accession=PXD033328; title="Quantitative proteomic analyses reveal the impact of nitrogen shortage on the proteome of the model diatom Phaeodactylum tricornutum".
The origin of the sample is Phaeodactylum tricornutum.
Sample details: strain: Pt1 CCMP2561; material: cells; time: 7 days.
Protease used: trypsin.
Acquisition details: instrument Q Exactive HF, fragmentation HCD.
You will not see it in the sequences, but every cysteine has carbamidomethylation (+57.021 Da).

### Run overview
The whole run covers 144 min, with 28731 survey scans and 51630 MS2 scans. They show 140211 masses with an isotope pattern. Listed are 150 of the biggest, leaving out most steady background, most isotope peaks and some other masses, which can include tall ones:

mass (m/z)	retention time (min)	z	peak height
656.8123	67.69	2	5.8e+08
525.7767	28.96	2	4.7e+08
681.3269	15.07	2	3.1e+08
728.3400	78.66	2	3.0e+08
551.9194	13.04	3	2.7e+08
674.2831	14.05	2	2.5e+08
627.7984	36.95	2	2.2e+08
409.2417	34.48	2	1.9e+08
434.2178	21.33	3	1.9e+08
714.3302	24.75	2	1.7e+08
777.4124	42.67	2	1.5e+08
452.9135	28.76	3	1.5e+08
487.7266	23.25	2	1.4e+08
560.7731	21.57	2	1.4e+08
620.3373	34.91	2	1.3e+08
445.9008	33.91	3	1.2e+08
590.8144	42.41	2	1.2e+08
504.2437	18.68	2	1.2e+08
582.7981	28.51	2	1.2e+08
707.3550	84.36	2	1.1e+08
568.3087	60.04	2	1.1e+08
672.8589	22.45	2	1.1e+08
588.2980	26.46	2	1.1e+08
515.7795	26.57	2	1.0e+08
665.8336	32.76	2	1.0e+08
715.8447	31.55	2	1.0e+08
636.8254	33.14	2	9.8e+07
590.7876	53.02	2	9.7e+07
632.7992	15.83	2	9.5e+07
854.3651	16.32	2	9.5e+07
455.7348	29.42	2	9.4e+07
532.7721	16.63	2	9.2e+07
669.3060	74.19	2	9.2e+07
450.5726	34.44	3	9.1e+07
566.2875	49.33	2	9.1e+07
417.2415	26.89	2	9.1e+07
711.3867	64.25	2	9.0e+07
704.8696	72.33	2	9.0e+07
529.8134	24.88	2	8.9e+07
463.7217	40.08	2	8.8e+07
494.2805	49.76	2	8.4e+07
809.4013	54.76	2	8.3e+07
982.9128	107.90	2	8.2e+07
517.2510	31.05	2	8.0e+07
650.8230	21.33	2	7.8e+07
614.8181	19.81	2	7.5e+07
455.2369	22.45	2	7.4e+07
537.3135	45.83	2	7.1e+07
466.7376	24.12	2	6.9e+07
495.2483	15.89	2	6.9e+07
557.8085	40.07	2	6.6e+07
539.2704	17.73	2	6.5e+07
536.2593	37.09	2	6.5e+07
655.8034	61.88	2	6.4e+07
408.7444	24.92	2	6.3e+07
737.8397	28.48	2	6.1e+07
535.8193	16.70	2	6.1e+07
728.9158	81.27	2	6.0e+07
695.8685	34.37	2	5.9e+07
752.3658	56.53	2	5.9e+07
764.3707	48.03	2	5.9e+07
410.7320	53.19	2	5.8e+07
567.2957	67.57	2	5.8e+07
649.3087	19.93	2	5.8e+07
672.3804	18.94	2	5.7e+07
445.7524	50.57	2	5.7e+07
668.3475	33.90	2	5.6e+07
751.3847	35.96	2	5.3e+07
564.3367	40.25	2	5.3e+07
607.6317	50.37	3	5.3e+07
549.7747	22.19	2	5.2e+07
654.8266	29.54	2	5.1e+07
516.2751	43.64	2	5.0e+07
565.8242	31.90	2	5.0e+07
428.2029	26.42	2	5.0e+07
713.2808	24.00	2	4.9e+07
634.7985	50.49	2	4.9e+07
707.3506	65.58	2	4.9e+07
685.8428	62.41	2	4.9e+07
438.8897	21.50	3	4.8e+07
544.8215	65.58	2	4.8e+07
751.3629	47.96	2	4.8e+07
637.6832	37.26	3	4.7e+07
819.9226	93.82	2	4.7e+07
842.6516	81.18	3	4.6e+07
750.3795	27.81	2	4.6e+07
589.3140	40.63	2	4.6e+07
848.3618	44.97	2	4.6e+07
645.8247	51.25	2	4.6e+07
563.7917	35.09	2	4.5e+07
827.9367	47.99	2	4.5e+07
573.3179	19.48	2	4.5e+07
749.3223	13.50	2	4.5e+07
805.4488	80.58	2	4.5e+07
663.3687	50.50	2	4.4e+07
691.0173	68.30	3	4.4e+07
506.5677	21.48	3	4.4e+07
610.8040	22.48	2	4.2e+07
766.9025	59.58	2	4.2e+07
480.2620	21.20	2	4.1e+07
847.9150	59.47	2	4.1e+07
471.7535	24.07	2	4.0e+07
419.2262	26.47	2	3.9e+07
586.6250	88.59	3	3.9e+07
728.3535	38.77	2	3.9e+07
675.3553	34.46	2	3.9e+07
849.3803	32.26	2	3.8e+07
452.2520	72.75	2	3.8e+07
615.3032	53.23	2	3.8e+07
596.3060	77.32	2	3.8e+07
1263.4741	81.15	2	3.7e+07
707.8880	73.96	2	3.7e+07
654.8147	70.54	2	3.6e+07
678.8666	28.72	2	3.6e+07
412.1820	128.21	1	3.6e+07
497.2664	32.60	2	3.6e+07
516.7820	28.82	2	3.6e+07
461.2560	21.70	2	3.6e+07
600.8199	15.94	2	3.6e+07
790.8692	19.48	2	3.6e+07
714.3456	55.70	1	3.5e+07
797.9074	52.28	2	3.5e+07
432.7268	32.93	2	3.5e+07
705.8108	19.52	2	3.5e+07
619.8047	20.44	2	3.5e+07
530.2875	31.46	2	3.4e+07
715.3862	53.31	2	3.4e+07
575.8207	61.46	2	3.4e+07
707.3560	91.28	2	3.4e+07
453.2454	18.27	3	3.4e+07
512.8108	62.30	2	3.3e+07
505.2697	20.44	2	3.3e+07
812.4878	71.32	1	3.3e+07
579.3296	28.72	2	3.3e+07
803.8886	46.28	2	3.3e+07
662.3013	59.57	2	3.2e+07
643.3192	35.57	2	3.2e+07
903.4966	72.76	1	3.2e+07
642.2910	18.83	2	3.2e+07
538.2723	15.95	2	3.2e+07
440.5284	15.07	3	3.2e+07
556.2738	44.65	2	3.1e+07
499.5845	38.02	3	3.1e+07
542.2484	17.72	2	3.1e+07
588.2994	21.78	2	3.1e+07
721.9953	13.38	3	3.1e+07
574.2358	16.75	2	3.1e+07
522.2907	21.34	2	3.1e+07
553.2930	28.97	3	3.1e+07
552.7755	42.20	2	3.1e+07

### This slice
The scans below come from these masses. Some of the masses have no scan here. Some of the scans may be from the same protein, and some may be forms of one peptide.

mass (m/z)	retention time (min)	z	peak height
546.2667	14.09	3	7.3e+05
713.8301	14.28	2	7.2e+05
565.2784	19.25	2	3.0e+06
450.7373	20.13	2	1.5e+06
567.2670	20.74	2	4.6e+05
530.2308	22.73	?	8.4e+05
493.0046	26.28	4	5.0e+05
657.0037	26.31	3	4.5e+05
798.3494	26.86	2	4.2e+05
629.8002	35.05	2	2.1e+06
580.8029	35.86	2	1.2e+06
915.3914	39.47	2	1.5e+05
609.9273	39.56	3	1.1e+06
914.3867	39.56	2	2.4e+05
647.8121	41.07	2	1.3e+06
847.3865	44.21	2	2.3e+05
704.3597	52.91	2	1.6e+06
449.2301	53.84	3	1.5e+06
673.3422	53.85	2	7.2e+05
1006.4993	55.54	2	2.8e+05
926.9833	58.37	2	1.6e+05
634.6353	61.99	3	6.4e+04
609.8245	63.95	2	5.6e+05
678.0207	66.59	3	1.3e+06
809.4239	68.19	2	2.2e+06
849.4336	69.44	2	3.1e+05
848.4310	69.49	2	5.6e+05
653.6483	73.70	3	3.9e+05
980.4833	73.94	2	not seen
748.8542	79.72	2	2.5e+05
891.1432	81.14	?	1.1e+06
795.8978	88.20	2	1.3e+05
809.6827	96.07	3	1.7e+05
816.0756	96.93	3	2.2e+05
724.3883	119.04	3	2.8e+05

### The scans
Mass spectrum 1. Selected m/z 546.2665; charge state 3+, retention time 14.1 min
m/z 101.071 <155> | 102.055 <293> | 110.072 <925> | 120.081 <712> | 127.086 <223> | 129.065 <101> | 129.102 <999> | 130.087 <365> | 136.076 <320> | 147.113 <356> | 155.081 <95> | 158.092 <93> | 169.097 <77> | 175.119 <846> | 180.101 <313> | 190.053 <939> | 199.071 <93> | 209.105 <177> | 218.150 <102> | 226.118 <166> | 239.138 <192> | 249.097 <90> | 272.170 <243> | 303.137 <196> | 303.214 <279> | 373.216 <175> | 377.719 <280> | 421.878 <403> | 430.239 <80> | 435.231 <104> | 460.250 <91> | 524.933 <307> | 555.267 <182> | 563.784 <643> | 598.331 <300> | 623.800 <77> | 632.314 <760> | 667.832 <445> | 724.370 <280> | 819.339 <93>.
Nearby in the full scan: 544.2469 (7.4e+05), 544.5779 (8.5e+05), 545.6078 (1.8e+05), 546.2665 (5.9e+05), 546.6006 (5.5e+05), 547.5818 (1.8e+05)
Fragment matches: y(1) +R (175.12), y(3) +PT (373.22), y(5) +PQ (598.33), y(6)++ +R (377.72), y(7)++ +D (435.23), y(9)++ +QE (563.78), y(10)++ +H (632.31), y(10)+++ (421.88), y(11)++ +A (667.83), y(12)++ +L (724.37), b(1) +[Acetyl]-M[Oxidation] (190.05), b(2) +L (303.14), y(1)-NH3 (158.09), y(9)-NH3++ (555.27), y(10)-NH3++ (623.80), b(2)-CH4SO (239.14), parent-CH4SO+++ (524.93), int(AH) (209.11), int(PQ) (226.12), imm(Q) (101.07), imm(E) (102.06), imm(H) (110.07)
Proposed sequence: [Acetyl]-M[Oxidation]LAHQEDRPQPTR (prob. 99%)
Source protein: Uncharacterized protein (PTTT1_LOCUS26136, A0A8J9TNI0)

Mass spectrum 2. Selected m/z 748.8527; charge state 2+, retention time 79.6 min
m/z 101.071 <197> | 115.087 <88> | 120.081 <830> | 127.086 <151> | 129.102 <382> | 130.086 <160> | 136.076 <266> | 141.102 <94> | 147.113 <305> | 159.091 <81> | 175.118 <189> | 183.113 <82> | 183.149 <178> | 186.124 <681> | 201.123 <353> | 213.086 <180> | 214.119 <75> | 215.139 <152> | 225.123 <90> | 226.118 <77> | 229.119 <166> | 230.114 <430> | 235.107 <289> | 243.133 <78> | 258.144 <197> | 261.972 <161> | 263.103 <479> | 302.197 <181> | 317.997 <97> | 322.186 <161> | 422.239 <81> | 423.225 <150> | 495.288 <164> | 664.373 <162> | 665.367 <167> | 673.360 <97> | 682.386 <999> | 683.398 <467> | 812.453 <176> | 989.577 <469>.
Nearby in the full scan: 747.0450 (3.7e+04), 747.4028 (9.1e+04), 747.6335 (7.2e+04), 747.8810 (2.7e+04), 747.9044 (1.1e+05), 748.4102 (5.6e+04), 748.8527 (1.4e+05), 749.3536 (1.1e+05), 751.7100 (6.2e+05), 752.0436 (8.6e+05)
Fragment matches: y(1) +K (147.11), y(3) +FE (423.23), y(5) +QL (664.37), b(2) +NV (214.12), y(1)-H2O (129.10), y(1)-NH3 (130.09), y(2)-H2O (258.14), a(2) (186.12), imm(Q) (101.07), imm(F) (120.08)
Proposed sequence: NVQNDFDQLFEK (prob. 90%)
Source protein: NADPH:adrenodoxin oxidoreductase, mitochondrial (PHATRDRAFT_43018, B7FQC6)

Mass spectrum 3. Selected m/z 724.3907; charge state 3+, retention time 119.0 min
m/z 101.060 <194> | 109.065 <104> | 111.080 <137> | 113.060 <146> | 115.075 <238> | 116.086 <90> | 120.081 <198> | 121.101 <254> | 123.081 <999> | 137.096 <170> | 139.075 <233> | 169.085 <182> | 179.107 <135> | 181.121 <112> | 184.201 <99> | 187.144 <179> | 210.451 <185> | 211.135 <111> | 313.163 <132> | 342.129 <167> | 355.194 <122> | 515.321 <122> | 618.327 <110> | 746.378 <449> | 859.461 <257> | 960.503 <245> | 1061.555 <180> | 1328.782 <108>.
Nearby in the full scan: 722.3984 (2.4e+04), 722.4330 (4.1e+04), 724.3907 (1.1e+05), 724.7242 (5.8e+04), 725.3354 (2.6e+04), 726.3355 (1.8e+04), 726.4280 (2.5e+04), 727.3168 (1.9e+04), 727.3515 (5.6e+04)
Fragment matches: y(7) (746.38), y(8) +L (859.46), y(9) +T (960.50), y(10) +T (1061.56), b(4)-H2O (355.19), int(PED) (342.13)
Proposed sequence: TGTLVAPEDLLTTLETNVAGR (prob. 60%)
Source protein: Ribosomal protein (PTTT1_LOCUS50296, A0A8J9TYM9), if the peptide is right

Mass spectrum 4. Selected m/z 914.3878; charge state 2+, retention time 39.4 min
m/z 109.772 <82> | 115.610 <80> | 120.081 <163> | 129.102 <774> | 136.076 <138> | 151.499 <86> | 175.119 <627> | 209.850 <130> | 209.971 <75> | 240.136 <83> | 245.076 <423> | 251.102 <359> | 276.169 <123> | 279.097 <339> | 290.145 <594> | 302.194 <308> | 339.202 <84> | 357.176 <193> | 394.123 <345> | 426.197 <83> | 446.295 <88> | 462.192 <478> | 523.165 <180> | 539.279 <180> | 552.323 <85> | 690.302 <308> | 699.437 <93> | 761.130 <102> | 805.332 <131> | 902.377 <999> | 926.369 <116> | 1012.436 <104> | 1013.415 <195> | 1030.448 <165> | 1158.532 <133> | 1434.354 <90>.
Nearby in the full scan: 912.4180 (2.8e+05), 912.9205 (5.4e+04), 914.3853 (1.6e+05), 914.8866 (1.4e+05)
Fragment matches: y(1) +R (175.12), y(2) +D (290.15), y(4) +GD (462.19), y(6) +ID (690.30), y(7) +D (805.33), y(8) +P (902.38), y(9) +Q (1030.45), y(10) +K (1158.53), b(2) +DY (279.10), b(3) +D (394.12), b(4) +E (523.17), y(9)-H2O (1012.44), y(9)-NH3 (1013.42), a(2) (251.10), int(DE) (245.08), int(FK) (276.17), imm(F) (120.08), imm(Y) (136.08)
Proposed sequence: DYDEFKQPDIDGDDR (prob. 99%)
Source protein: EF-hand domain-containing protein (PHATRDRAFT_49120, B7G9J8)

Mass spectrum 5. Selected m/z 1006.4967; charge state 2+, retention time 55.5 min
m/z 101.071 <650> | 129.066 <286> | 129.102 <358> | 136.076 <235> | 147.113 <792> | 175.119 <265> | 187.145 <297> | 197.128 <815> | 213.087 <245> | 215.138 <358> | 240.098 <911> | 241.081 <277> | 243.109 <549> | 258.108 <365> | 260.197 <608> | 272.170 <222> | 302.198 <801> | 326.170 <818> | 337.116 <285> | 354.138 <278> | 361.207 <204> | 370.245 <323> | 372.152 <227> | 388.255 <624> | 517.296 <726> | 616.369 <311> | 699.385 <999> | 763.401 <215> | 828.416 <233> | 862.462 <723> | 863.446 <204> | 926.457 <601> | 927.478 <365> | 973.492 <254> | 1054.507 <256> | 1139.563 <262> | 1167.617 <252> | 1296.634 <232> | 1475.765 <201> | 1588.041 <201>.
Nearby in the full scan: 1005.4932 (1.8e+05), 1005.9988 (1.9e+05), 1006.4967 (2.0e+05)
Fragment matches: y(1) +K (147.11), y(2) +L (260.20), y(3) +Q (388.26), y(4) +E (517.30), y(5) +V (616.37), y(6) +M[Oxidation] (763.40), y(7) +Y (926.46), y(8) +Q (1054.51), y(9) +L (1167.62), y(10) +E (1296.63), b(2) +LT (215.14), y(1)-H2O (129.10), y(3)-H2O (370.25), y(7)-CH4SO (862.46), b(2)-H2O (197.13), b(3)-H2O (326.17), a(2) (187.15), parent-CH4SO++ (973.49), int(EQ-H2O) (240.10), int(QN) (243.11), int(EQ) (258.11), int(EQN-H2O) (354.14), int(EQN) (372.15), imm(Q) (101.07), imm(Y) (136.08)
Proposed sequence: LTEQNQELQYM[Oxidation]VEQLK with an M+2 precursor (prob. 90%) / LTEQN[Deamidated]QELQYM[Oxidation]VEQLK with an M+1 precursor (prob. 5%)
Source protein: EF-hand domain-containing protein (PHATRDRAFT_49120, B7G9J8)

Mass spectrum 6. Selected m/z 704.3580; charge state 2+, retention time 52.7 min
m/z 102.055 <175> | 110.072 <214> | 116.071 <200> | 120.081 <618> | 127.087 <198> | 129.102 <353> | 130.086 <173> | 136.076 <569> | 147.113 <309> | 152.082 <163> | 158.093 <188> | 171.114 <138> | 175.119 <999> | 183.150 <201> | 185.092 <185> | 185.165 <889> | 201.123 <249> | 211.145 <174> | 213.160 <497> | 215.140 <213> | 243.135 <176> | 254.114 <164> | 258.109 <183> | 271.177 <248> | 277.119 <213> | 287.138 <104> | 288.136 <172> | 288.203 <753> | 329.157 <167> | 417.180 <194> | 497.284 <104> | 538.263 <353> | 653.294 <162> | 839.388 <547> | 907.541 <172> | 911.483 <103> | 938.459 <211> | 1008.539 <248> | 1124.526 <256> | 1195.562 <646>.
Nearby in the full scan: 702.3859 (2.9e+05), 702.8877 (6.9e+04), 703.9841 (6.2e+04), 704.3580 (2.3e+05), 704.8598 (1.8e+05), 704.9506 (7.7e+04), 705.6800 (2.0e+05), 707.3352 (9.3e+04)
Fragment matches: y(1) +R (175.12), y(4) +SFE (538.26), y(5) +D (653.29), y(7) +SV (839.39), y(8) +V (938.46), y(10) +GE (1124.53), y(11) +A (1195.56), b(2) +IV (213.16), y(1)-NH3 (158.09), y(2)-NH3 (287.14), a(2) (185.17), int(VA) (171.11), int(AGE) (258.11), int(FE) (277.12), imm(E) (102.06), imm(F) (120.08)
Proposed sequence: IVAGEVSVDSFER (prob. 99%)
Source protein: Ribosomal protein (PTTT1_LOCUS50296, A0A8J9TYM9)

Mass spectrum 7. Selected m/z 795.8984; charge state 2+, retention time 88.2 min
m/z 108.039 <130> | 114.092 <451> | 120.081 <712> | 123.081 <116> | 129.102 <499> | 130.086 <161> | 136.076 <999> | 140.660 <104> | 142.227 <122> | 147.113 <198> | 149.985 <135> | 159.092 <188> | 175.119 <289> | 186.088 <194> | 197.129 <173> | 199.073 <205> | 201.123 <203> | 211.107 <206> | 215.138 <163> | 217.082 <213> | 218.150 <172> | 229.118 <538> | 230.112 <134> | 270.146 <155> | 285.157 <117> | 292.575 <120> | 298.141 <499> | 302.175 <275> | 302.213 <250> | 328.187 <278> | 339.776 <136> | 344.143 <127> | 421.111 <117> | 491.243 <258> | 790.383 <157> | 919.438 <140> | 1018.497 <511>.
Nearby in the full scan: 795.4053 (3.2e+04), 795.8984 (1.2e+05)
Fragment matches: y(1) +K (147.11), y(2) +A (218.15), y(5) +GTD (491.24), y(9) (919.44), y(10) +V (1018.50), b(2) +DT (217.08), y(1)-H2O (129.10), y(1)-NH3 (130.09), y(2)-NH3 (201.12), b(2)-H2O (199.07), b(3)-H2O (298.14), int(AGT) (230.11), int(VVE) (328.19), int(VED) (344.14)
Proposed sequence: DTVASVVEDLAGTDAK (prob. 90%)
Source protein: NADPH:adrenodoxin oxidoreductase, mitochondrial (PHATRDRAFT_43018, B7FQC6)

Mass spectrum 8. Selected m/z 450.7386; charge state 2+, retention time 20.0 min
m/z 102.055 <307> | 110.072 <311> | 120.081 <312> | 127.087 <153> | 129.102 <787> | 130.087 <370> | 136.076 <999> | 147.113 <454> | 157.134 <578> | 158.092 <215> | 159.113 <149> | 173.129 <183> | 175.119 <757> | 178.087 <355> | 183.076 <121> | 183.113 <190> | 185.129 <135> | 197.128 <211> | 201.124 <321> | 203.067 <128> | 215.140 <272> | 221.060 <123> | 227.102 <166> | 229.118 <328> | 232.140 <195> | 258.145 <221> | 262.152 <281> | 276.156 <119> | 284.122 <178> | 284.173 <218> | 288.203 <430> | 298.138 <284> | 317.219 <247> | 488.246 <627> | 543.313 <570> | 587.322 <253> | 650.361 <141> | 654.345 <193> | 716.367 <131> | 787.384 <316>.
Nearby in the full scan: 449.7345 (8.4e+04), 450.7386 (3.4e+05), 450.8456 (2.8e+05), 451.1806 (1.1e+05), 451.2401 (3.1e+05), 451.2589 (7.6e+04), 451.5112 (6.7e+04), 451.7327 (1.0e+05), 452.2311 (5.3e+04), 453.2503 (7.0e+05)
Fragment matches: y(1) +K (147.11), y(3) +GL (317.22), y(5) +PE (543.31), y(7) +DE (787.38), b(2) +ID (229.12), y(1)-H2O (129.10), y(1)-NH3 (130.09), y(6)-H2O (654.35), a(2) (201.12), int(PEG) (284.12), imm(E) (102.06)
Proposed sequence: IDEPEGLK (prob. 99%)
Source protein: Alanine glyoxylate aminotransferase (PHATRDRAFT_49601, B7GB64)

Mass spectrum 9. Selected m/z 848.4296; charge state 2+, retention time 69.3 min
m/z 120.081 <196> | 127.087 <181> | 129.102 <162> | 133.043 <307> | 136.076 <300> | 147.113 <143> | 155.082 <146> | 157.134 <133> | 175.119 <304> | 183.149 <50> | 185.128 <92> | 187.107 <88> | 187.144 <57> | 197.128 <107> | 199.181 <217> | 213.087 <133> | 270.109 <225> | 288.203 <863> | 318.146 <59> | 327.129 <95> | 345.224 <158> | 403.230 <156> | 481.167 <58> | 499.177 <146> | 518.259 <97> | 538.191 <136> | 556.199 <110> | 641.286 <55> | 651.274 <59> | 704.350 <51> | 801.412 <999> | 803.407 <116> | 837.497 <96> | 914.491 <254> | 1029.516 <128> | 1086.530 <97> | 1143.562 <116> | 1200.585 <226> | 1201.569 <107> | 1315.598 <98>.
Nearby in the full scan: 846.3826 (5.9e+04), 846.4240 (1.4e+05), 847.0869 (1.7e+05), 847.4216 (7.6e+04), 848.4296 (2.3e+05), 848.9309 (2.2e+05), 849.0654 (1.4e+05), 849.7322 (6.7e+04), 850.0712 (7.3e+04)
Fragment matches: y(1) +R (175.12), y(2) +I (288.20), y(3) +D (403.23), y(4) +D (518.26), y(6) +SV (704.35), y(7) +P (801.41), y(8) +I (914.49), y(9) +D (1029.52), y(10) +G (1086.53), y(11) +G (1143.56), y(12) +G (1200.59), y(13) +D (1315.60), a(2) (199.18), int(GP-CO) (127.09), int(GP) (155.08), int(SV) (187.11), int(PD) (213.09), int(GPD) (270.11), int(GPDG) (327.13), int(PDGGGD) (499.18)
Proposed sequence: LLGPDGGGDIPSVDDIR (prob. 99%)
Source protein: Uncharacterized protein (PTTT1_LOCUS29836, A0A8J9SYU9)

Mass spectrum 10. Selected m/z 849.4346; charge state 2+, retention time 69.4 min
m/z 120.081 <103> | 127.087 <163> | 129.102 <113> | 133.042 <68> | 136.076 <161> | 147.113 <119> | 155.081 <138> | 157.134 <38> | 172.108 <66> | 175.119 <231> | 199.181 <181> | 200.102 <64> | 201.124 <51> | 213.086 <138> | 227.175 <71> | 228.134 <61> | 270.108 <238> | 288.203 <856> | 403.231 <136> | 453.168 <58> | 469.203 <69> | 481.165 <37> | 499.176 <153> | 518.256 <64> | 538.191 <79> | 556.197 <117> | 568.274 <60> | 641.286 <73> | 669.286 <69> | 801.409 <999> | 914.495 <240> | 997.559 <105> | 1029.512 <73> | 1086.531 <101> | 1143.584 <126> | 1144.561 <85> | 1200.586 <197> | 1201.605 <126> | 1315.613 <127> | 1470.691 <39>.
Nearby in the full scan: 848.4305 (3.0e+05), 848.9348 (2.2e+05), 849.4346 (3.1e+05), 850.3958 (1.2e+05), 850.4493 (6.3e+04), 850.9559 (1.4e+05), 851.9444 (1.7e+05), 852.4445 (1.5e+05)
Fragment matches: y(1) +R (175.12), y(2) +I (288.20), y(3) +D (403.23), y(4) +D (518.26), y(7) +PSV (801.41), y(8) +I (914.50), y(9) +D (1029.51), y(12) +GGG (1200.59), y(13) +D (1315.61), b(2) +LL (227.18), a(2) (199.18), int(GP-CO) (127.09), int(GP) (155.08), int(PD) (213.09), int(GPD) (270.11), int(PDGGGD) (499.18)
Proposed sequence: LLGPDGGGDIPSVDDIR with an M+2 precursor (prob. 99%)
Source protein: Uncharacterized protein (PTTT1_LOCUS29836, A0A8J9SYU9)

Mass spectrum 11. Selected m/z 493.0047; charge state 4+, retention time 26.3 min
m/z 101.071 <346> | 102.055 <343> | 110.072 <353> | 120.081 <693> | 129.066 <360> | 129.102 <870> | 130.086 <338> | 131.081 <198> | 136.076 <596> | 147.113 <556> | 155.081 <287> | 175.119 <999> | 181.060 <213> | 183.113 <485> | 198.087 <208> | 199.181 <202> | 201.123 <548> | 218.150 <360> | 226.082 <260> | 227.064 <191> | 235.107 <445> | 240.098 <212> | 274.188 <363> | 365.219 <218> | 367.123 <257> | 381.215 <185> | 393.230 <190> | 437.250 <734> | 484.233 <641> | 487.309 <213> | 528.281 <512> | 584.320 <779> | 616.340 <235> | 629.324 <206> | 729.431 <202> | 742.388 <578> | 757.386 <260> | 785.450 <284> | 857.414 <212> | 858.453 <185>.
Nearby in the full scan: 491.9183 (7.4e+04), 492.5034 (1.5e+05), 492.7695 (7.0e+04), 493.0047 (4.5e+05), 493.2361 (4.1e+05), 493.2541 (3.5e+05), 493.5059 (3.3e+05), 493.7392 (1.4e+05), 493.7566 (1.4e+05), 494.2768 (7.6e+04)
Fragment matches: y(1) +R (175.12), y(5) (616.34), y(6) +L (729.43), y(6)++ (365.22), y(7) +E (858.45), a(1) (102.06), imm(Q) (101.07), imm(H) (110.07)
Proposed sequence: EALQSTESKHELEALQR (prob. 90%)
Source protein: EF-hand domain-containing protein (PHATRDRAFT_49120, B7G9J8)

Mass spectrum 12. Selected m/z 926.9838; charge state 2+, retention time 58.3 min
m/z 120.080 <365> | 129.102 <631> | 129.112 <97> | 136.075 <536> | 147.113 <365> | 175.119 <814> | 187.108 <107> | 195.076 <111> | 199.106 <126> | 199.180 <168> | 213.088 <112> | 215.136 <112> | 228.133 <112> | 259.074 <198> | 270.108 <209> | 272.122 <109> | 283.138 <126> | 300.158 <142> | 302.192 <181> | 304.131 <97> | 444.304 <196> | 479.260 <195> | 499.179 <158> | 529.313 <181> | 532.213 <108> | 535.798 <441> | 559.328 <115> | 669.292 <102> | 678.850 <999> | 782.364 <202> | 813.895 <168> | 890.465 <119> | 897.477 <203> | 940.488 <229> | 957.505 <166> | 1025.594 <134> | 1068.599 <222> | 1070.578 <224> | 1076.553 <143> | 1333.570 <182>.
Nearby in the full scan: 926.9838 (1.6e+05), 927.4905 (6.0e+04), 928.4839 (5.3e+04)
Fragment matches: y(1) +R (175.12), y(3) +IR (444.30), y(4) +D (559.33), y(8) (957.51), y(9) +I (1070.58), y(9)++ (535.80), y(13)++ (678.85), b(9) (782.36), y(8)-NH3 (940.49), a(2) (199.18), int(GPD) (270.11), int(PDGGGD) (499.18), imm(R) (129.11)
Proposed sequence: LLGPDGGGDIPSVDDIRR with an M+1 precursor (prob. 90%)
Source protein: Uncharacterized protein (PTTT1_LOCUS29836, A0A8J9SYU9)

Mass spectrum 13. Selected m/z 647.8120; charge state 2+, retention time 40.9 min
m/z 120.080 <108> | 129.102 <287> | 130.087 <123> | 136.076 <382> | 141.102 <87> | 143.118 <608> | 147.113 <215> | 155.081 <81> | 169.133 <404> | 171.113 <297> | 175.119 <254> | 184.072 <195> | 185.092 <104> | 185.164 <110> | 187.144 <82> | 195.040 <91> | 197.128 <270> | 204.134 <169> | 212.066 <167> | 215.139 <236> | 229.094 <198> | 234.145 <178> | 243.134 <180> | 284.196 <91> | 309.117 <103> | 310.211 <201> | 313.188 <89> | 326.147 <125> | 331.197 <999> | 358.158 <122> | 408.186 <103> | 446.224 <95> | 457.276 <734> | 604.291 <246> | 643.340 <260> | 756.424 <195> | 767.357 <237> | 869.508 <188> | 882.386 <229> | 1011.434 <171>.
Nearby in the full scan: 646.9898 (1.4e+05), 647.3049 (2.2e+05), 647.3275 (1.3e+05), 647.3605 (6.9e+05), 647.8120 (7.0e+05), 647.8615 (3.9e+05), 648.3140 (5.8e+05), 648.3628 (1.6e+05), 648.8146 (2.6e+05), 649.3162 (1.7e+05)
Fragment matches: y(1) +K (147.11), y(2) +S (234.15), y(3) +P (331.20), y(4) +D (446.22), y(6) +GT (604.29), y(7) +Y (767.36), y(8) +D (882.39), y(9) +E (1011.43), b(2) +GL (171.11), b(3) +L (284.20), y(1)-H2O (129.10), y(1)-NH3 (130.09), y(3)-H2O (313.19), a(2) (143.12), int(PS) (185.09), int(LE-CO) (215.14), int(LE) (243.13), int(LED) (358.16), imm(Y) (136.08)
Proposed sequence: GLLEDYGTDPSK (prob. 99%)
Source protein: Uncharacterized protein (PTTT1_LOCUS29836, A0A8J9SYU9)

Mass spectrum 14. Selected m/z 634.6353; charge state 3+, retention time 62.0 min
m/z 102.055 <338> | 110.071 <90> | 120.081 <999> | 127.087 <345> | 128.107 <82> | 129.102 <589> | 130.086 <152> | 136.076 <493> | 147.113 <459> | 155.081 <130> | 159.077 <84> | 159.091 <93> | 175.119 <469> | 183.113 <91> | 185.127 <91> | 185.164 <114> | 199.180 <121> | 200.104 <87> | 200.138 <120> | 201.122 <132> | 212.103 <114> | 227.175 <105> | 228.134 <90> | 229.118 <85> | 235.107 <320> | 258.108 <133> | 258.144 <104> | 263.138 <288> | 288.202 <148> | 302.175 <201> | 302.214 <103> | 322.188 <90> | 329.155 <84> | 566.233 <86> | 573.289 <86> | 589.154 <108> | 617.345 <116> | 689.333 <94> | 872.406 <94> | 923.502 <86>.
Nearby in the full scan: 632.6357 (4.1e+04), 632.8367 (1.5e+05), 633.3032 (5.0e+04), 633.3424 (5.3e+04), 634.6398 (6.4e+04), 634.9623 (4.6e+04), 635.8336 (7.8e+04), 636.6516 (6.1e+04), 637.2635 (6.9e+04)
Fragment matches: -
Proposed sequence: not identified

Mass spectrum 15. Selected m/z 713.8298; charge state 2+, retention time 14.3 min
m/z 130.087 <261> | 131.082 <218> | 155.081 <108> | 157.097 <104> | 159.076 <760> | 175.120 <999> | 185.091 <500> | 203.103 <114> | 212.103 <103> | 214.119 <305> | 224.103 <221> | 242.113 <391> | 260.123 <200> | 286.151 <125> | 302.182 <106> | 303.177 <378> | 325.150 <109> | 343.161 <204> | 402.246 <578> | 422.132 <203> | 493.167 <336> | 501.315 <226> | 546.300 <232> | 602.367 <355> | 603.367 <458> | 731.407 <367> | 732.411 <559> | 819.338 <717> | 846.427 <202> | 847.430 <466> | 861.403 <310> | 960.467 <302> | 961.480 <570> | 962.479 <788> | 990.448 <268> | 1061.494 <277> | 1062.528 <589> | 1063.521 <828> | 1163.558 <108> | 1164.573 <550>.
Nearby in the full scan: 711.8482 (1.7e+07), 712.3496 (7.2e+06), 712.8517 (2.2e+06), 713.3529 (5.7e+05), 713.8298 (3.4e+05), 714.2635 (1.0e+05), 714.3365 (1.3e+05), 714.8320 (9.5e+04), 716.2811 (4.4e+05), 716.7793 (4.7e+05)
Fragment matches: y(1) +R (175.12), y(4) +AGV (402.25), y(6) +GS (546.30), y(9) +AED (861.40), y(10) +E (990.45), y(11) +A (1061.49), b(2) +PG (155.08)
Proposed sequence: PGPNAEAEDGSAGVR (prob. 99%)
Source protein: Chlorophyll synthase (PTTT1_LOCUS12816, A0A8J9S379)

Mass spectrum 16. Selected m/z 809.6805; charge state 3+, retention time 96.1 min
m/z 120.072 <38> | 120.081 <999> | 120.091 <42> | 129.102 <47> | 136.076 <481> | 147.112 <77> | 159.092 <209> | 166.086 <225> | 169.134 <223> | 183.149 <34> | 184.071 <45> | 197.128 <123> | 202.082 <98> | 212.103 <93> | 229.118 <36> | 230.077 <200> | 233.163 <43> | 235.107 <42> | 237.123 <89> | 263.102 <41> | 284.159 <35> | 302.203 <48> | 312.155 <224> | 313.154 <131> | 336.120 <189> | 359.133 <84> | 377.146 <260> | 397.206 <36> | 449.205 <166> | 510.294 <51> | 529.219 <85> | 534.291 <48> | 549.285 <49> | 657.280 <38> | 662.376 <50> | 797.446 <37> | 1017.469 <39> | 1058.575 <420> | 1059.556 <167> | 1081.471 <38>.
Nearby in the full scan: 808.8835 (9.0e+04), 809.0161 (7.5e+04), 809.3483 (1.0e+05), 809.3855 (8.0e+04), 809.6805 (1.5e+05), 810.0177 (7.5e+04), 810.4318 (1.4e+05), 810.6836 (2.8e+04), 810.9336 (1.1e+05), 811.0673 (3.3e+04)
Fragment matches: -
Proposed sequence: none found

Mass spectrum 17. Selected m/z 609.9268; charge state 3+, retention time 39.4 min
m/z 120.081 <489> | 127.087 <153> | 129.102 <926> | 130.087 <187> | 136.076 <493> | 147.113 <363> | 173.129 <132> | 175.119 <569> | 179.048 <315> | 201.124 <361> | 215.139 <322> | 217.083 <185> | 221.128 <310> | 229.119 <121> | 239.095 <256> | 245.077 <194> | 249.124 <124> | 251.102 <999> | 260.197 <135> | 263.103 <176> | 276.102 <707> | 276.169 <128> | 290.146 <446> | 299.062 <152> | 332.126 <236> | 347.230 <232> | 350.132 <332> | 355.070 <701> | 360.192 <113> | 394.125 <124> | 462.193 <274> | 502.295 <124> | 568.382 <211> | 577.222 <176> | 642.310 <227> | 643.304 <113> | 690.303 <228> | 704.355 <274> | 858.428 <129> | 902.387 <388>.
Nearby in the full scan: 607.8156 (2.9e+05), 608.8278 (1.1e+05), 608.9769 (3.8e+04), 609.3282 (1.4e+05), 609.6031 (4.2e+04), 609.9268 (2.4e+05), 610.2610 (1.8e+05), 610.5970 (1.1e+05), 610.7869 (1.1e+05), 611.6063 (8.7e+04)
The same neutral mass as scan 4, in a different charge state and at about the same time. Recurring here: that scan's b(3), y(1), y(2), y(4), y(6) and y(8).
Fragment matches: y(1) +R (175.12), y(2) +D (290.15), y(4) +GD (462.19), y(5) +D (577.22), y(6) +I (690.30), y(8) +PD (902.39), b(3) +DYD (394.13), a(2) (251.10), imm(F) (120.08), imm(Y) (136.08)
Proposed sequence: DYDEFKQPDIDGDDR (prob. 99%)
Source protein: EF-hand domain-containing protein (PHATRDRAFT_49120, B7G9J8)

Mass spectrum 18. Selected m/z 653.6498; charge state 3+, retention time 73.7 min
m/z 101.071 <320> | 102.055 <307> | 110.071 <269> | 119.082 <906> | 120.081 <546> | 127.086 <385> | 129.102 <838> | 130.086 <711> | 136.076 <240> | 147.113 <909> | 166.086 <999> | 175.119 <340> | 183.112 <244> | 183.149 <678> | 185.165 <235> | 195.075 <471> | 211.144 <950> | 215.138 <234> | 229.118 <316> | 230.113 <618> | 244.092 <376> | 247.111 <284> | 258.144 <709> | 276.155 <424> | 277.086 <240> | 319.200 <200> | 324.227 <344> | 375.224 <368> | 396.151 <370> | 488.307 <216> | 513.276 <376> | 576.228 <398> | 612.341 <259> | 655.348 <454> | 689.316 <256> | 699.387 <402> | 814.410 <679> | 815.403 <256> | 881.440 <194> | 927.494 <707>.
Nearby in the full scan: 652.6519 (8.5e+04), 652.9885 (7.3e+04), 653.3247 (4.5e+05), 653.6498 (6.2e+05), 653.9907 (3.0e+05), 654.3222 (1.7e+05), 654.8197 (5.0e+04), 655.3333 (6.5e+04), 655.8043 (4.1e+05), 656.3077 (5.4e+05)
Fragment matches: y(1) +K (147.11), y(3) +TA (319.20), y(5) +GH (513.28), y(6) +V (612.34), y(7) +S (699.39), y(8) +D (814.41), y(9) +L (927.49), b(2) +VM[Oxidation] (247.11), b(5) +EEA (576.23), b(6) +L (689.32), y(1)-H2O (129.10), y(1)-NH3 (130.09), b(2)-CH4SO (183.11), imm(E) (102.06), imm(H) (110.07)
Proposed sequence: VM[Oxidation]EEALDQ[Deamidated]VLDSVGHTAK (prob. 75%) / VM[Oxidation]EEALDQVLDSVGHTAK with an M+1 precursor (prob. 15%)
Source protein: Alanine glyoxylate aminotransferase (PHATRDRAFT_49601, B7GB64)

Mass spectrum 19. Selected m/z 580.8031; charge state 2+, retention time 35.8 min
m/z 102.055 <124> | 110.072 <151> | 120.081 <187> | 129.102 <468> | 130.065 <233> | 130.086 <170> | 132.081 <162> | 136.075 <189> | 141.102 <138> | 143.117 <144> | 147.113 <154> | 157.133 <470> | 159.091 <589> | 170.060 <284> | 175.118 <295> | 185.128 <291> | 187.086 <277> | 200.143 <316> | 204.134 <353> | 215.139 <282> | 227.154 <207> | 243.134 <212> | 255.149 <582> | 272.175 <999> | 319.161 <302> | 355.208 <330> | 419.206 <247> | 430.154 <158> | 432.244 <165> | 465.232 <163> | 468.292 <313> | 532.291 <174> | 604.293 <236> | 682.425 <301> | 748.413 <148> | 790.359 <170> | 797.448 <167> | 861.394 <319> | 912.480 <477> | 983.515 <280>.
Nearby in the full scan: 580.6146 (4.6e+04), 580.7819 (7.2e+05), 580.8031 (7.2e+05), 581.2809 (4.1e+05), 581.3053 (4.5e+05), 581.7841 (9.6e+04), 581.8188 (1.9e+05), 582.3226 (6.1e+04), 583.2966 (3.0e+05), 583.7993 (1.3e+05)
Fragment matches: y(1) +R (175.12), y(3) +PM[Oxidation] (419.21), y(4) +L (532.29), b(2) +IA (185.13), y(3)-CH4SO (355.21), y(4)-CH4SO (468.29), y(6)-CH4SO (682.43), y(7)-CH4SO (797.45), y(8)-CH4SO (912.48), y(9)-CH4SO (983.52), a(2) (157.13)
Proposed sequence: IADDTILPM[Oxidation]R (prob. 90%)
Source protein: Uncharacterized protein (PTTT1_LOCUS29836, A0A8J9SYU9)
Probable second peptide in the scan: WIAADGDIDGK/2 at m/z 580.78, with y(1) (147.11), y(2) (204.13), y(3) (319.16), y(4) (432.24), y(6) (604.29), y(8) (790.36), y(9) (861.39)

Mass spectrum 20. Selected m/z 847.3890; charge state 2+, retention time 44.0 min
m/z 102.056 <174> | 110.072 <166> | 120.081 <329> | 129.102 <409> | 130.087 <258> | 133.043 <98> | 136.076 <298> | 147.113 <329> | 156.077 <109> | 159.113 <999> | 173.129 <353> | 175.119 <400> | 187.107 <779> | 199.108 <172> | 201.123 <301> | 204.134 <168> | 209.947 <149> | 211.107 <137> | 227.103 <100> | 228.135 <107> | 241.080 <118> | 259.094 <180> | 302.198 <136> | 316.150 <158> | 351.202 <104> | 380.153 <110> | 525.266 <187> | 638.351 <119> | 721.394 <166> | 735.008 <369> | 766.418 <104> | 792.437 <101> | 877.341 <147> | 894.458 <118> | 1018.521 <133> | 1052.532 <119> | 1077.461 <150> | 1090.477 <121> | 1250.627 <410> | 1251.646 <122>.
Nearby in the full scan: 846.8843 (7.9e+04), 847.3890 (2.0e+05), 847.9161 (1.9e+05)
Fragment matches: y(1) +K (147.11), y(2) +G (204.13), y(3) +F (351.20), y(5) +SS (525.27), y(1)-H2O (129.10), y(1)-NH3 (130.09), y(2)-NH3 (187.11), imm(E) (102.06), imm(F) (120.08), imm(C(cam)) (133.04)
Proposed sequence: KM[Oxidation]M[Oxidation]AALCTETSSFGK (prob. 55%)
Source protein: Asn/Gln amidotransferase domain-containing protein (PTTT1_LOCUS52823, A0A8J9X946), if the peptide is right

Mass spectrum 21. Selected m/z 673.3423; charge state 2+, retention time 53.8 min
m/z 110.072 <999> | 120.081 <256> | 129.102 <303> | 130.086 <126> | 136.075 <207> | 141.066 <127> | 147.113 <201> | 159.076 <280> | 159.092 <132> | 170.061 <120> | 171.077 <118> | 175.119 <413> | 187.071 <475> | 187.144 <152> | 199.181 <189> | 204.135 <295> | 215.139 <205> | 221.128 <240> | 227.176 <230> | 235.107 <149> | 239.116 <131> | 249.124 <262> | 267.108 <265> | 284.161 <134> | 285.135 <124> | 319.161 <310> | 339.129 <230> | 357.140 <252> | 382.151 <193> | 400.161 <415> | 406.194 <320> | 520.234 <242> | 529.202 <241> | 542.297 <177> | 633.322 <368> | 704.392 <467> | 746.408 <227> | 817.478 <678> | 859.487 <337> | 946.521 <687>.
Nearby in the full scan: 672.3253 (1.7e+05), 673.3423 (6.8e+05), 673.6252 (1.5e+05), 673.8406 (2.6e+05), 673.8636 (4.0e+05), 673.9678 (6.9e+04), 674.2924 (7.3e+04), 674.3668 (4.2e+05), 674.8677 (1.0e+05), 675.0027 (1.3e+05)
Fragment matches: y(1) +R (175.12), y(6) (704.39), y(7) +I (817.48), y(8) +E (946.52), y(9)++ +H (542.30), b(3) +DFH (400.16), b(4) +E (529.20), b(3)-H2O (382.15), a(2) (235.11), int(TL-CO) (187.14), int(TL) (215.14), int(HE-CO) (239.12), int(HE) (267.11), int(FH) (285.14), imm(H) (110.07), imm(F) (120.08)
Proposed sequence: DFHEISVETLR (prob. 99%)
Source protein: Alanine glyoxylate aminotransferase (PHATRDRAFT_49601, B7GB64)

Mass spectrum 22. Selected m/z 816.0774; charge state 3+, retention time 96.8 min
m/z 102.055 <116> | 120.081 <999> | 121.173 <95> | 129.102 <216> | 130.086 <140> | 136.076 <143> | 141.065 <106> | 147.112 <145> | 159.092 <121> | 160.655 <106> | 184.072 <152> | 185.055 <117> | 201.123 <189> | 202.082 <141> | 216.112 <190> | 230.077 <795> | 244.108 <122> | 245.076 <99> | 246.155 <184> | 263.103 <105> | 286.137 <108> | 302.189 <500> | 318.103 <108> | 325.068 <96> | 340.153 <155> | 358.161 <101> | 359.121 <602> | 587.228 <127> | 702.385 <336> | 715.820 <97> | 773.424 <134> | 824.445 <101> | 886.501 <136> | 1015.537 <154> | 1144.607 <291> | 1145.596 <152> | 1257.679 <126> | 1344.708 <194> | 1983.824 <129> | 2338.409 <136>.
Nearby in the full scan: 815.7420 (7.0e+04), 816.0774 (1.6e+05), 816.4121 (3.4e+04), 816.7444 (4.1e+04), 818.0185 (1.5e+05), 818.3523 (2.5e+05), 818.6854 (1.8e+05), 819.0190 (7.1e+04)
Fragment matches: y(1) +K (147.11), y(7) (702.39), y(8) +A (773.42), y(9) +L (886.50), y(10) +E (1015.54), y(11) +E (1144.61), y(12) +L (1257.68), y(13) +S (1344.71), b(2) +ND (230.08), b(3) +E (359.12), b(5) +LD (587.23), y(1)-H2O (129.10), y(1)-NH3 (130.09), a(2) (202.08), int(SL) (201.12), int(DE) (245.08), int(DLG) (286.14), int(DEL) (358.16), imm(E) (102.06)
Proposed sequence: NDELDLGTTAASLEELASASGRPK with an M+1 precursor (prob. 90%)
Source protein: NADPH:adrenodoxin oxidoreductase, mitochondrial (PHATRDRAFT_43018, B7FQC6)

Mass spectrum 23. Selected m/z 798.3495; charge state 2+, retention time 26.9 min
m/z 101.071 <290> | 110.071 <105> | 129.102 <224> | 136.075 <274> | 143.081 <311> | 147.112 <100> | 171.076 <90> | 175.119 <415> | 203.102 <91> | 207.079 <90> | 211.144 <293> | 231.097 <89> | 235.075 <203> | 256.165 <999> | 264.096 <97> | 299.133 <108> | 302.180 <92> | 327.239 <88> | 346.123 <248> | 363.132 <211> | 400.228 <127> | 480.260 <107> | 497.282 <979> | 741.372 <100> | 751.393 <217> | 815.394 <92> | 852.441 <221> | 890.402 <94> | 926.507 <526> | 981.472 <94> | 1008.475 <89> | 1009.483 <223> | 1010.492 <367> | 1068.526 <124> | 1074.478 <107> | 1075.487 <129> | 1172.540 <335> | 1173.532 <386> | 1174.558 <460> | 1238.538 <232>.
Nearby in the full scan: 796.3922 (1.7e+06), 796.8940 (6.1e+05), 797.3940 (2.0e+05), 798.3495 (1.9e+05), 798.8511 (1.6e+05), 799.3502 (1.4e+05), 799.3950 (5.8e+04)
Fragment matches: y(1) +K (147.11), y(7) (815.39), b(2) +M[Oxidation]S (235.08), b(3) +Q (363.13), y(1)-H2O (129.10), y(7)-CH4SO (751.39), y(8)-CH4SO (852.44), y(10)-CH4SO (1068.53), b(2)-CH4SO (171.08), b(3)-CH4SO (299.13), a(2) (207.08), imm(Q) (101.07)
Proposed sequence: M[Oxidation]SQTSETSFSM[Oxidation]SLK (prob. 90%)
Source protein: Alanine glyoxylate aminotransferase (PHATRDRAFT_49601, B7GB64)

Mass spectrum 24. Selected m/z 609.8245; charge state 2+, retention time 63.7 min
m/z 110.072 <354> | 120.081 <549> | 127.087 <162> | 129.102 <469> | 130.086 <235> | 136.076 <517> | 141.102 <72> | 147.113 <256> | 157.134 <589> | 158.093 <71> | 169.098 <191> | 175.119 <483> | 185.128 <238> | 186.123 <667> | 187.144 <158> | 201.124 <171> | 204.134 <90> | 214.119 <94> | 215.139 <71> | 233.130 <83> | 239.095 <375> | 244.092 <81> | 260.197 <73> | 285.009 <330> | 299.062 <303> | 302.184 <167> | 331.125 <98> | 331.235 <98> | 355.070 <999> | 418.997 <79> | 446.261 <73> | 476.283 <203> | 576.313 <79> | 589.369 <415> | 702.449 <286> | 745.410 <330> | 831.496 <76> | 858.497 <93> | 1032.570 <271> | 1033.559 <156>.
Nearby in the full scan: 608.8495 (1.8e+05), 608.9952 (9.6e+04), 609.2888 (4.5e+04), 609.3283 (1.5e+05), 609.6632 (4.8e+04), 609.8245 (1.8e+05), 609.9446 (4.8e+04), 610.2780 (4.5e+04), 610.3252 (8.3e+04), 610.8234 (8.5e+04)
Fragment matches: y(1) +K (147.11), y(2) +L (260.20), y(3) +A (331.24), y(4) +D (446.26), y(7) +GLE (745.41), y(8) +L (858.50), b(2) +NV (214.12), y(1)-H2O (129.10), y(1)-NH3 (130.09), a(2) (186.12)
Proposed sequence: NVM[Oxidation]LGLEDALK (prob. 99%)
Source protein: Chlorophyll synthase (PTTT1_LOCUS12816, A0A8J9S379)
Probable second peptide in the scan: ALSNEIISTIR/2 at m/z 608.85, with y(1) (175.12), b(2) (185.13), y(4) (476.28), y(5) (589.37), y(6) (702.45), y(7) (831.50), y(9) (1032.57)

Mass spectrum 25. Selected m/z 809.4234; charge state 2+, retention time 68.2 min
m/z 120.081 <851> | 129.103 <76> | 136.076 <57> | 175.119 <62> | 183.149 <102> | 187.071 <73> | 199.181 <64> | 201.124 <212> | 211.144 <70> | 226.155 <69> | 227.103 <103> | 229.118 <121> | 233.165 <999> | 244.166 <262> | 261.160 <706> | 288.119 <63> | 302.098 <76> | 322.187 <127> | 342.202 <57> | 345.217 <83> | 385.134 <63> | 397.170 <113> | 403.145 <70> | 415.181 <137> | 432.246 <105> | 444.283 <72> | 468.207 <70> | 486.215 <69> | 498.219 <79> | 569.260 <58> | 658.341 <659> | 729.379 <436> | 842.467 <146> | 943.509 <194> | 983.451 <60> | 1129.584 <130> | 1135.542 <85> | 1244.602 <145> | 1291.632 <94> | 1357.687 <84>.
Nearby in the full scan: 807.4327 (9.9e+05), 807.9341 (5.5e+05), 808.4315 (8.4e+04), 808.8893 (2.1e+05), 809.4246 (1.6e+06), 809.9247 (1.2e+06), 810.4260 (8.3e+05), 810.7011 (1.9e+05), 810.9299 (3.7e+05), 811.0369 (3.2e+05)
Fragment matches: y(2) +PK (244.17), y(3) +T (345.22), y(4) +S (432.25), y(6) +PE (658.34), y(7) +A (729.38), y(8) +I (842.47), y(9) +T (943.51), y(11) +GE (1129.58), y(12) +D (1244.60), y(13) +L (1357.69), b(2) +FL (261.16), y(1)-H2O (129.10), y(2)-H2O (226.16), a(2) (233.17), int(GE) (187.07), int(LD-CO) (201.12), int(PE) (227.10), int(LD) (229.12), int(GET) (288.12), int(DGE) (302.10), int(LLD) (342.20), int(DGET) (403.15), int(LDGE) (415.18), imm(F) (120.08)
Proposed sequence: FLLDGETIAPESTPK (prob. 99%)
Source protein: Ubiquitin-like domain-containing protein (PTTT1_LOCUS14110, A0A8J9S3P1)

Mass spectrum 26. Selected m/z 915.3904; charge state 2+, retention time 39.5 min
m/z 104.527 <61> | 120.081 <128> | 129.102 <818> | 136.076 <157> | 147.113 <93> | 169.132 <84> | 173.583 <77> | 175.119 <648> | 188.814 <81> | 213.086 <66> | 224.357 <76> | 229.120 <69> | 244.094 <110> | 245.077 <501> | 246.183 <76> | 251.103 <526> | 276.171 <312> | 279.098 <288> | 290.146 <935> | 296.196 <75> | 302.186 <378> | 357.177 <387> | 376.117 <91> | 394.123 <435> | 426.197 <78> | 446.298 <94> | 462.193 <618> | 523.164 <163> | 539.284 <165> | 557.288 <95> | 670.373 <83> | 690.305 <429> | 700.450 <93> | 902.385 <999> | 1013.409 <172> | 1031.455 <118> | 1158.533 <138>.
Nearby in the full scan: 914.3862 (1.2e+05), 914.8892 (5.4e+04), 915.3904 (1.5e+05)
Fragment matches: y(1) +R (175.12), y(2) +D (290.15), y(4) +GD (462.19), y(6) +ID (690.31), y(8) +PD (902.39), y(10) +KQ (1158.53), b(2) +DY (279.10), b(3) +D (394.12), b(4) +E (523.16), y(9)-NH3 (1013.41), b(3)-H2O (376.12), a(2) (251.10), int(PD) (213.09), int(DI) (229.12), int(DE) (245.08), int(FK) (276.17), imm(F) (120.08), imm(Y) (136.08)
Proposed sequence: DYDEFKQPDIDGDDR with an M+2 precursor (prob. 99%)
Source protein: EF-hand domain-containing protein (PHATRDRAFT_49120, B7G9J8)

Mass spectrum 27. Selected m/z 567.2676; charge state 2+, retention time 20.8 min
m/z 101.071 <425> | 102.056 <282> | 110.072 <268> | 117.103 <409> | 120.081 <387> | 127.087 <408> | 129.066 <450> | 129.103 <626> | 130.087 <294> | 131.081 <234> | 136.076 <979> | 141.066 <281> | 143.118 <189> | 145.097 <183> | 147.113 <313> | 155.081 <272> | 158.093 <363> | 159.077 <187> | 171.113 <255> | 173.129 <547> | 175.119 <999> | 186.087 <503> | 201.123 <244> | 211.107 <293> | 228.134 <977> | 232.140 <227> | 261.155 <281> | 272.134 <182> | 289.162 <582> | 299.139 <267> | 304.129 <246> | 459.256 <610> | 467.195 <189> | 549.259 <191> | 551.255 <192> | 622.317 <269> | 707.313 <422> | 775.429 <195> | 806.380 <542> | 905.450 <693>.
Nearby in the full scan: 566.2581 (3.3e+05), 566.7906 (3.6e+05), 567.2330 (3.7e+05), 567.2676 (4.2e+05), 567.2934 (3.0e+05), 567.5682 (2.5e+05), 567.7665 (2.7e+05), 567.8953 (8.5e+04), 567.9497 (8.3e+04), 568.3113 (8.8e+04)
Fragment matches: y(1) +K (147.11), y(2) +N (261.16), y(4) +PT (459.26), y(5) +Y (622.32), b(2) +AN (186.09), y(1)-H2O (129.10), y(1)-NH3 (130.09), a(2) (158.09), imm(Y) (136.08)
Proposed sequence: ANYYYPTNK (prob. 99%)
Source protein: Uncharacterized protein (PTTT1_LOCUS29836, A0A8J9SYU9)

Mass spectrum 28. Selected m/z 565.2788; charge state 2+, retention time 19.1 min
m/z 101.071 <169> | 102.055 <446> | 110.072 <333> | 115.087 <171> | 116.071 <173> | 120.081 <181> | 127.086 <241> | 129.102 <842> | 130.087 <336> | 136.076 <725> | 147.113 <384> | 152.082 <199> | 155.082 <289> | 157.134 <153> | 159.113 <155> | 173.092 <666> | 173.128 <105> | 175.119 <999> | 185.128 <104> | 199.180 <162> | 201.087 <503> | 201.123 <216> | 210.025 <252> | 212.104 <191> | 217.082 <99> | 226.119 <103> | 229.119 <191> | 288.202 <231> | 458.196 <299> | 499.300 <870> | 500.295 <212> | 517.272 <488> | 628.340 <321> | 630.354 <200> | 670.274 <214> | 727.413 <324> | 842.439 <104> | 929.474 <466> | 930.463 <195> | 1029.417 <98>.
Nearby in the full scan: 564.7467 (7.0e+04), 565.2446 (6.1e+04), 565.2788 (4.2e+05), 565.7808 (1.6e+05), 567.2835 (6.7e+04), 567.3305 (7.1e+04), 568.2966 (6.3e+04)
Fragment matches: y(1) +R (175.12), y(2) +L (288.20), y(4) +PN (499.30), y(5) +E (628.34), y(6) +V (727.41), y(7) +D (842.44), y(8) +S (929.47), b(2) +AE (201.09), a(2) (173.09), imm(E) (102.06)
Proposed sequence: AESDVEPNLR (prob. 99%)
Source protein: Uncharacterized protein (PTTT1_LOCUS29836, A0A8J9SYU9)

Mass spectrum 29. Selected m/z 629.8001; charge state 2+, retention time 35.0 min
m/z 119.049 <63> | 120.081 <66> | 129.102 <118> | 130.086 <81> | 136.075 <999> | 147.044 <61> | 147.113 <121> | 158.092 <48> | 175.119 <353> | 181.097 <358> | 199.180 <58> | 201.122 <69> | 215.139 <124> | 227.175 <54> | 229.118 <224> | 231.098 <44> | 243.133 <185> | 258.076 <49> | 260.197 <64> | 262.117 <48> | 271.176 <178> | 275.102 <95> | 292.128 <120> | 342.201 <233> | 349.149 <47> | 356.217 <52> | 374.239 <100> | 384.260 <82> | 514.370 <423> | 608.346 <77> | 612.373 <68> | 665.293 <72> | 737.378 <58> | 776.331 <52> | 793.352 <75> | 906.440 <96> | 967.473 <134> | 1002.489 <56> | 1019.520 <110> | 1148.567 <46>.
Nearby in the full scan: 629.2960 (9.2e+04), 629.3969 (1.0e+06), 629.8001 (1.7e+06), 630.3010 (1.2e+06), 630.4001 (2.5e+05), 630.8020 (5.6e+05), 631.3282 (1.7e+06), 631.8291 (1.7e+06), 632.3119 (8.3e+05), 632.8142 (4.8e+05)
Fragment matches: y(1) +K (147.11), y(2) +L (260.20), y(3) +N (374.24), y(5) +SF (608.35), y(6) +E (737.38), y(8) +TE (967.47), b(2) +YQ (292.13), y(1)-H2O (129.10), y(1)-NH3 (130.09), b(2)-NH3 (275.10), int(SFN) (349.15), imm(F) (120.08), imm(Y) (136.08)
Proposed sequence: YQTEESFNLK (prob. 99%)
Source protein: Small ribosomal subunit protein uS14c (rps14, A0T0B3)

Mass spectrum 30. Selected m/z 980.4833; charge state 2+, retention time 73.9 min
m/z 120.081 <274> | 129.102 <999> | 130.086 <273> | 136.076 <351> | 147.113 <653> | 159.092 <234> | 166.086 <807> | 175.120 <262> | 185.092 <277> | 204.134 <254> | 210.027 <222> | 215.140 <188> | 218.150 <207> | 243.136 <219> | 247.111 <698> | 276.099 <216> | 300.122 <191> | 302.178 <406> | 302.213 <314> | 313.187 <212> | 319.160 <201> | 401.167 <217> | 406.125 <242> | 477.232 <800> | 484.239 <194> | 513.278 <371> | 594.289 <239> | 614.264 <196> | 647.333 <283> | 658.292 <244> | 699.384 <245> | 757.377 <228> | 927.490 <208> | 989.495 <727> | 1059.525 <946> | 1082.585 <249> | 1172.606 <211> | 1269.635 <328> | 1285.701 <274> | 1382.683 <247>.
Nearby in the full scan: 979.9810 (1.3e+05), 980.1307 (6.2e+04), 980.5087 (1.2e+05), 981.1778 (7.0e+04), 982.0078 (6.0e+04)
Fragment matches: y(1) +K (147.11), y(2) +A (218.15), y(5) +GHT (513.28), y(7) +SV (699.38), y(9) +LD (927.49), y(12) +DQV (1269.64), b(2) +VM[Oxidation] (247.11), y(1)-H2O (129.10), y(1)-NH3 (130.09), int(M[Oxidation]EE) (406.13)
Proposed sequence: VM[Oxidation]EEALDQVLDSVGHTAK with an M+2 precursor (prob. 90%)
Source protein: Alanine glyoxylate aminotransferase (PHATRDRAFT_49601, B7GB64)

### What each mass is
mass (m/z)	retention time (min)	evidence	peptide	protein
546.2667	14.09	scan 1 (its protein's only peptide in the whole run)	[Acetyl]-M[Oxidation]LAHQEDRPQPTR	Uncharacterized protein (A0A8J9TNI0) (rests on one peptide)
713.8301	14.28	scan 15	PGPNAEAEDGSAGVR	Chlorophyll synthase (A0A8J9S379)
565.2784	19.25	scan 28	AESDVEPNLR	Uncharacterized protein (A0A8J9SYU9)
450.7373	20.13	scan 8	IDEPEGLK	Alanine glyoxylate aminotransferase (B7GB64)
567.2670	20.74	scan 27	ANYYYPTNK	Uncharacterized protein (A0A8J9SYU9)
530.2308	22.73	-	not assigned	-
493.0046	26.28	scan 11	EALQSTESKHELEALQR	EF-hand domain-containing protein (B7G9J8)
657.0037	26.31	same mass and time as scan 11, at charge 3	EALQSTESKHELEALQR	EF-hand domain-containing protein (B7G9J8)
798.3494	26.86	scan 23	M[Oxidation]SQTSETSFSM[Oxidation]SLK	Alanine glyoxylate aminotransferase (B7GB64)
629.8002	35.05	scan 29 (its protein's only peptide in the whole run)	YQTEESFNLK	rps14 (rests on one peptide)
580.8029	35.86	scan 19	IADDTILPM[Oxidation]R	Uncharacterized protein (A0A8J9SYU9)
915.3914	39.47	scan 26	DYDEFKQPDIDGDDR with an M+2 precursor	EF-hand domain-containing protein (B7G9J8)
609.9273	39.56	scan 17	DYDEFKQPDIDGDDR	EF-hand domain-containing protein (B7G9J8)
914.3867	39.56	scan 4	DYDEFKQPDIDGDDR	EF-hand domain-containing protein (B7G9J8)
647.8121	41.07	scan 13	GLLEDYGTDPSK	Uncharacterized protein (A0A8J9SYU9)
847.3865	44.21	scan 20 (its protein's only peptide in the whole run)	KM[Oxidation]M[Oxidation]AALCTETSSFGK (uncertain)	Asn/Gln amidotransferase domain-containing protein (A0A8J9X946), if the peptide is right (rests on one peptide)
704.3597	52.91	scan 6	IVAGEVSVDSFER	Ribosomal protein (A0A8J9TYM9)
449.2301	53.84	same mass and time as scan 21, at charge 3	DFHEISVETLR	Alanine glyoxylate aminotransferase (B7GB64)
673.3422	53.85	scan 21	DFHEISVETLR	Alanine glyoxylate aminotransferase (B7GB64)
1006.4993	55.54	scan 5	LTEQNQELQYM[Oxidation]VEQLK with an M+2 precursor	EF-hand domain-containing protein (B7G9J8)
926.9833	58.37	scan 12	LLGPDGGGDIPSVDDIRR with an M+1 precursor	Uncharacterized protein (A0A8J9SYU9)
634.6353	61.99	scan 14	not assigned	-
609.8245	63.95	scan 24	NVM[Oxidation]LGLEDALK	Chlorophyll synthase (A0A8J9S379)
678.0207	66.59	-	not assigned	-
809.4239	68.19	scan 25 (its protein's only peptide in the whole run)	FLLDGETIAPESTPK	Ubiquitin-like domain-containing protein (A0A8J9S3P1) (rests on one peptide)
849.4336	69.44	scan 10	LLGPDGGGDIPSVDDIR with an M+2 precursor	Uncharacterized protein (A0A8J9SYU9)
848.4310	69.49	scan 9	LLGPDGGGDIPSVDDIR	Uncharacterized protein (A0A8J9SYU9)
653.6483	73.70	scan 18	VM[Oxidation]EEALDQ[Deamidated]VLDSVGHTAK (uncertain)	Alanine glyoxylate aminotransferase (B7GB64)
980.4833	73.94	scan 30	VM[Oxidation]EEALDQVLDSVGHTAK with an M+2 precursor	Alanine glyoxylate aminotransferase (B7GB64)
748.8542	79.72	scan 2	NVQNDFDQLFEK	NADPH:adrenodoxin oxidoreductase, mitochondrial (B7FQC6)
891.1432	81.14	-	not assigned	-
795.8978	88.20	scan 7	DTVASVVEDLAGTDAK	NADPH:adrenodoxin oxidoreductase, mitochondrial (B7FQC6)
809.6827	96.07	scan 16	not assigned	-
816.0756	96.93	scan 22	NDELDLGTTAASLEELASASGRPK with an M+1 precursor	NADPH:adrenodoxin oxidoreductase, mitochondrial (B7FQC6)
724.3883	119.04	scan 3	TGTLVAPEDLLTTLETNVAGR (uncertain)	Ribosomal protein (A0A8J9TYM9), if the peptide is right

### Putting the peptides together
- Scans 2, 7 and 22: 3 peptides of NADPH:adrenodoxin oxidoreductase, mitochondrial (PHATRDRAFT_43018, B7FQC6). These scans cover residues 115-126, 296-319 and 437-452 of its 509 residues.
- Scans 4, 5, 11, 17 and 26: 3 peptides of EF-hand domain-containing protein (PHATRDRAFT_49120, B7G9J8). These scans cover residues 113-160 of its 254 residues.
- Scans 8, 18, 21, 23 and 30: 4 peptides of Alanine glyoxylate aminotransferase (PHATRDRAFT_49601, B7GB64). These scans cover residues 293-306, 333-343, 415-422 and 443-460 of its 465 residues.
- Scans 9, 10, 12, 13, 19, 27 and 28: 6 peptides of Uncharacterized protein (PTTT1_LOCUS29836, A0A8J9SYU9). These scans cover residues 64-75, 97-115, 151-160 and 227-244 of its 281 residues.
- Scans 15 and 24: 2 peptides of Chlorophyll synthase (PTTT1_LOCUS12816, A0A8J9S379). These scans cover residues 84-98 and 155-165 of its 300 residues.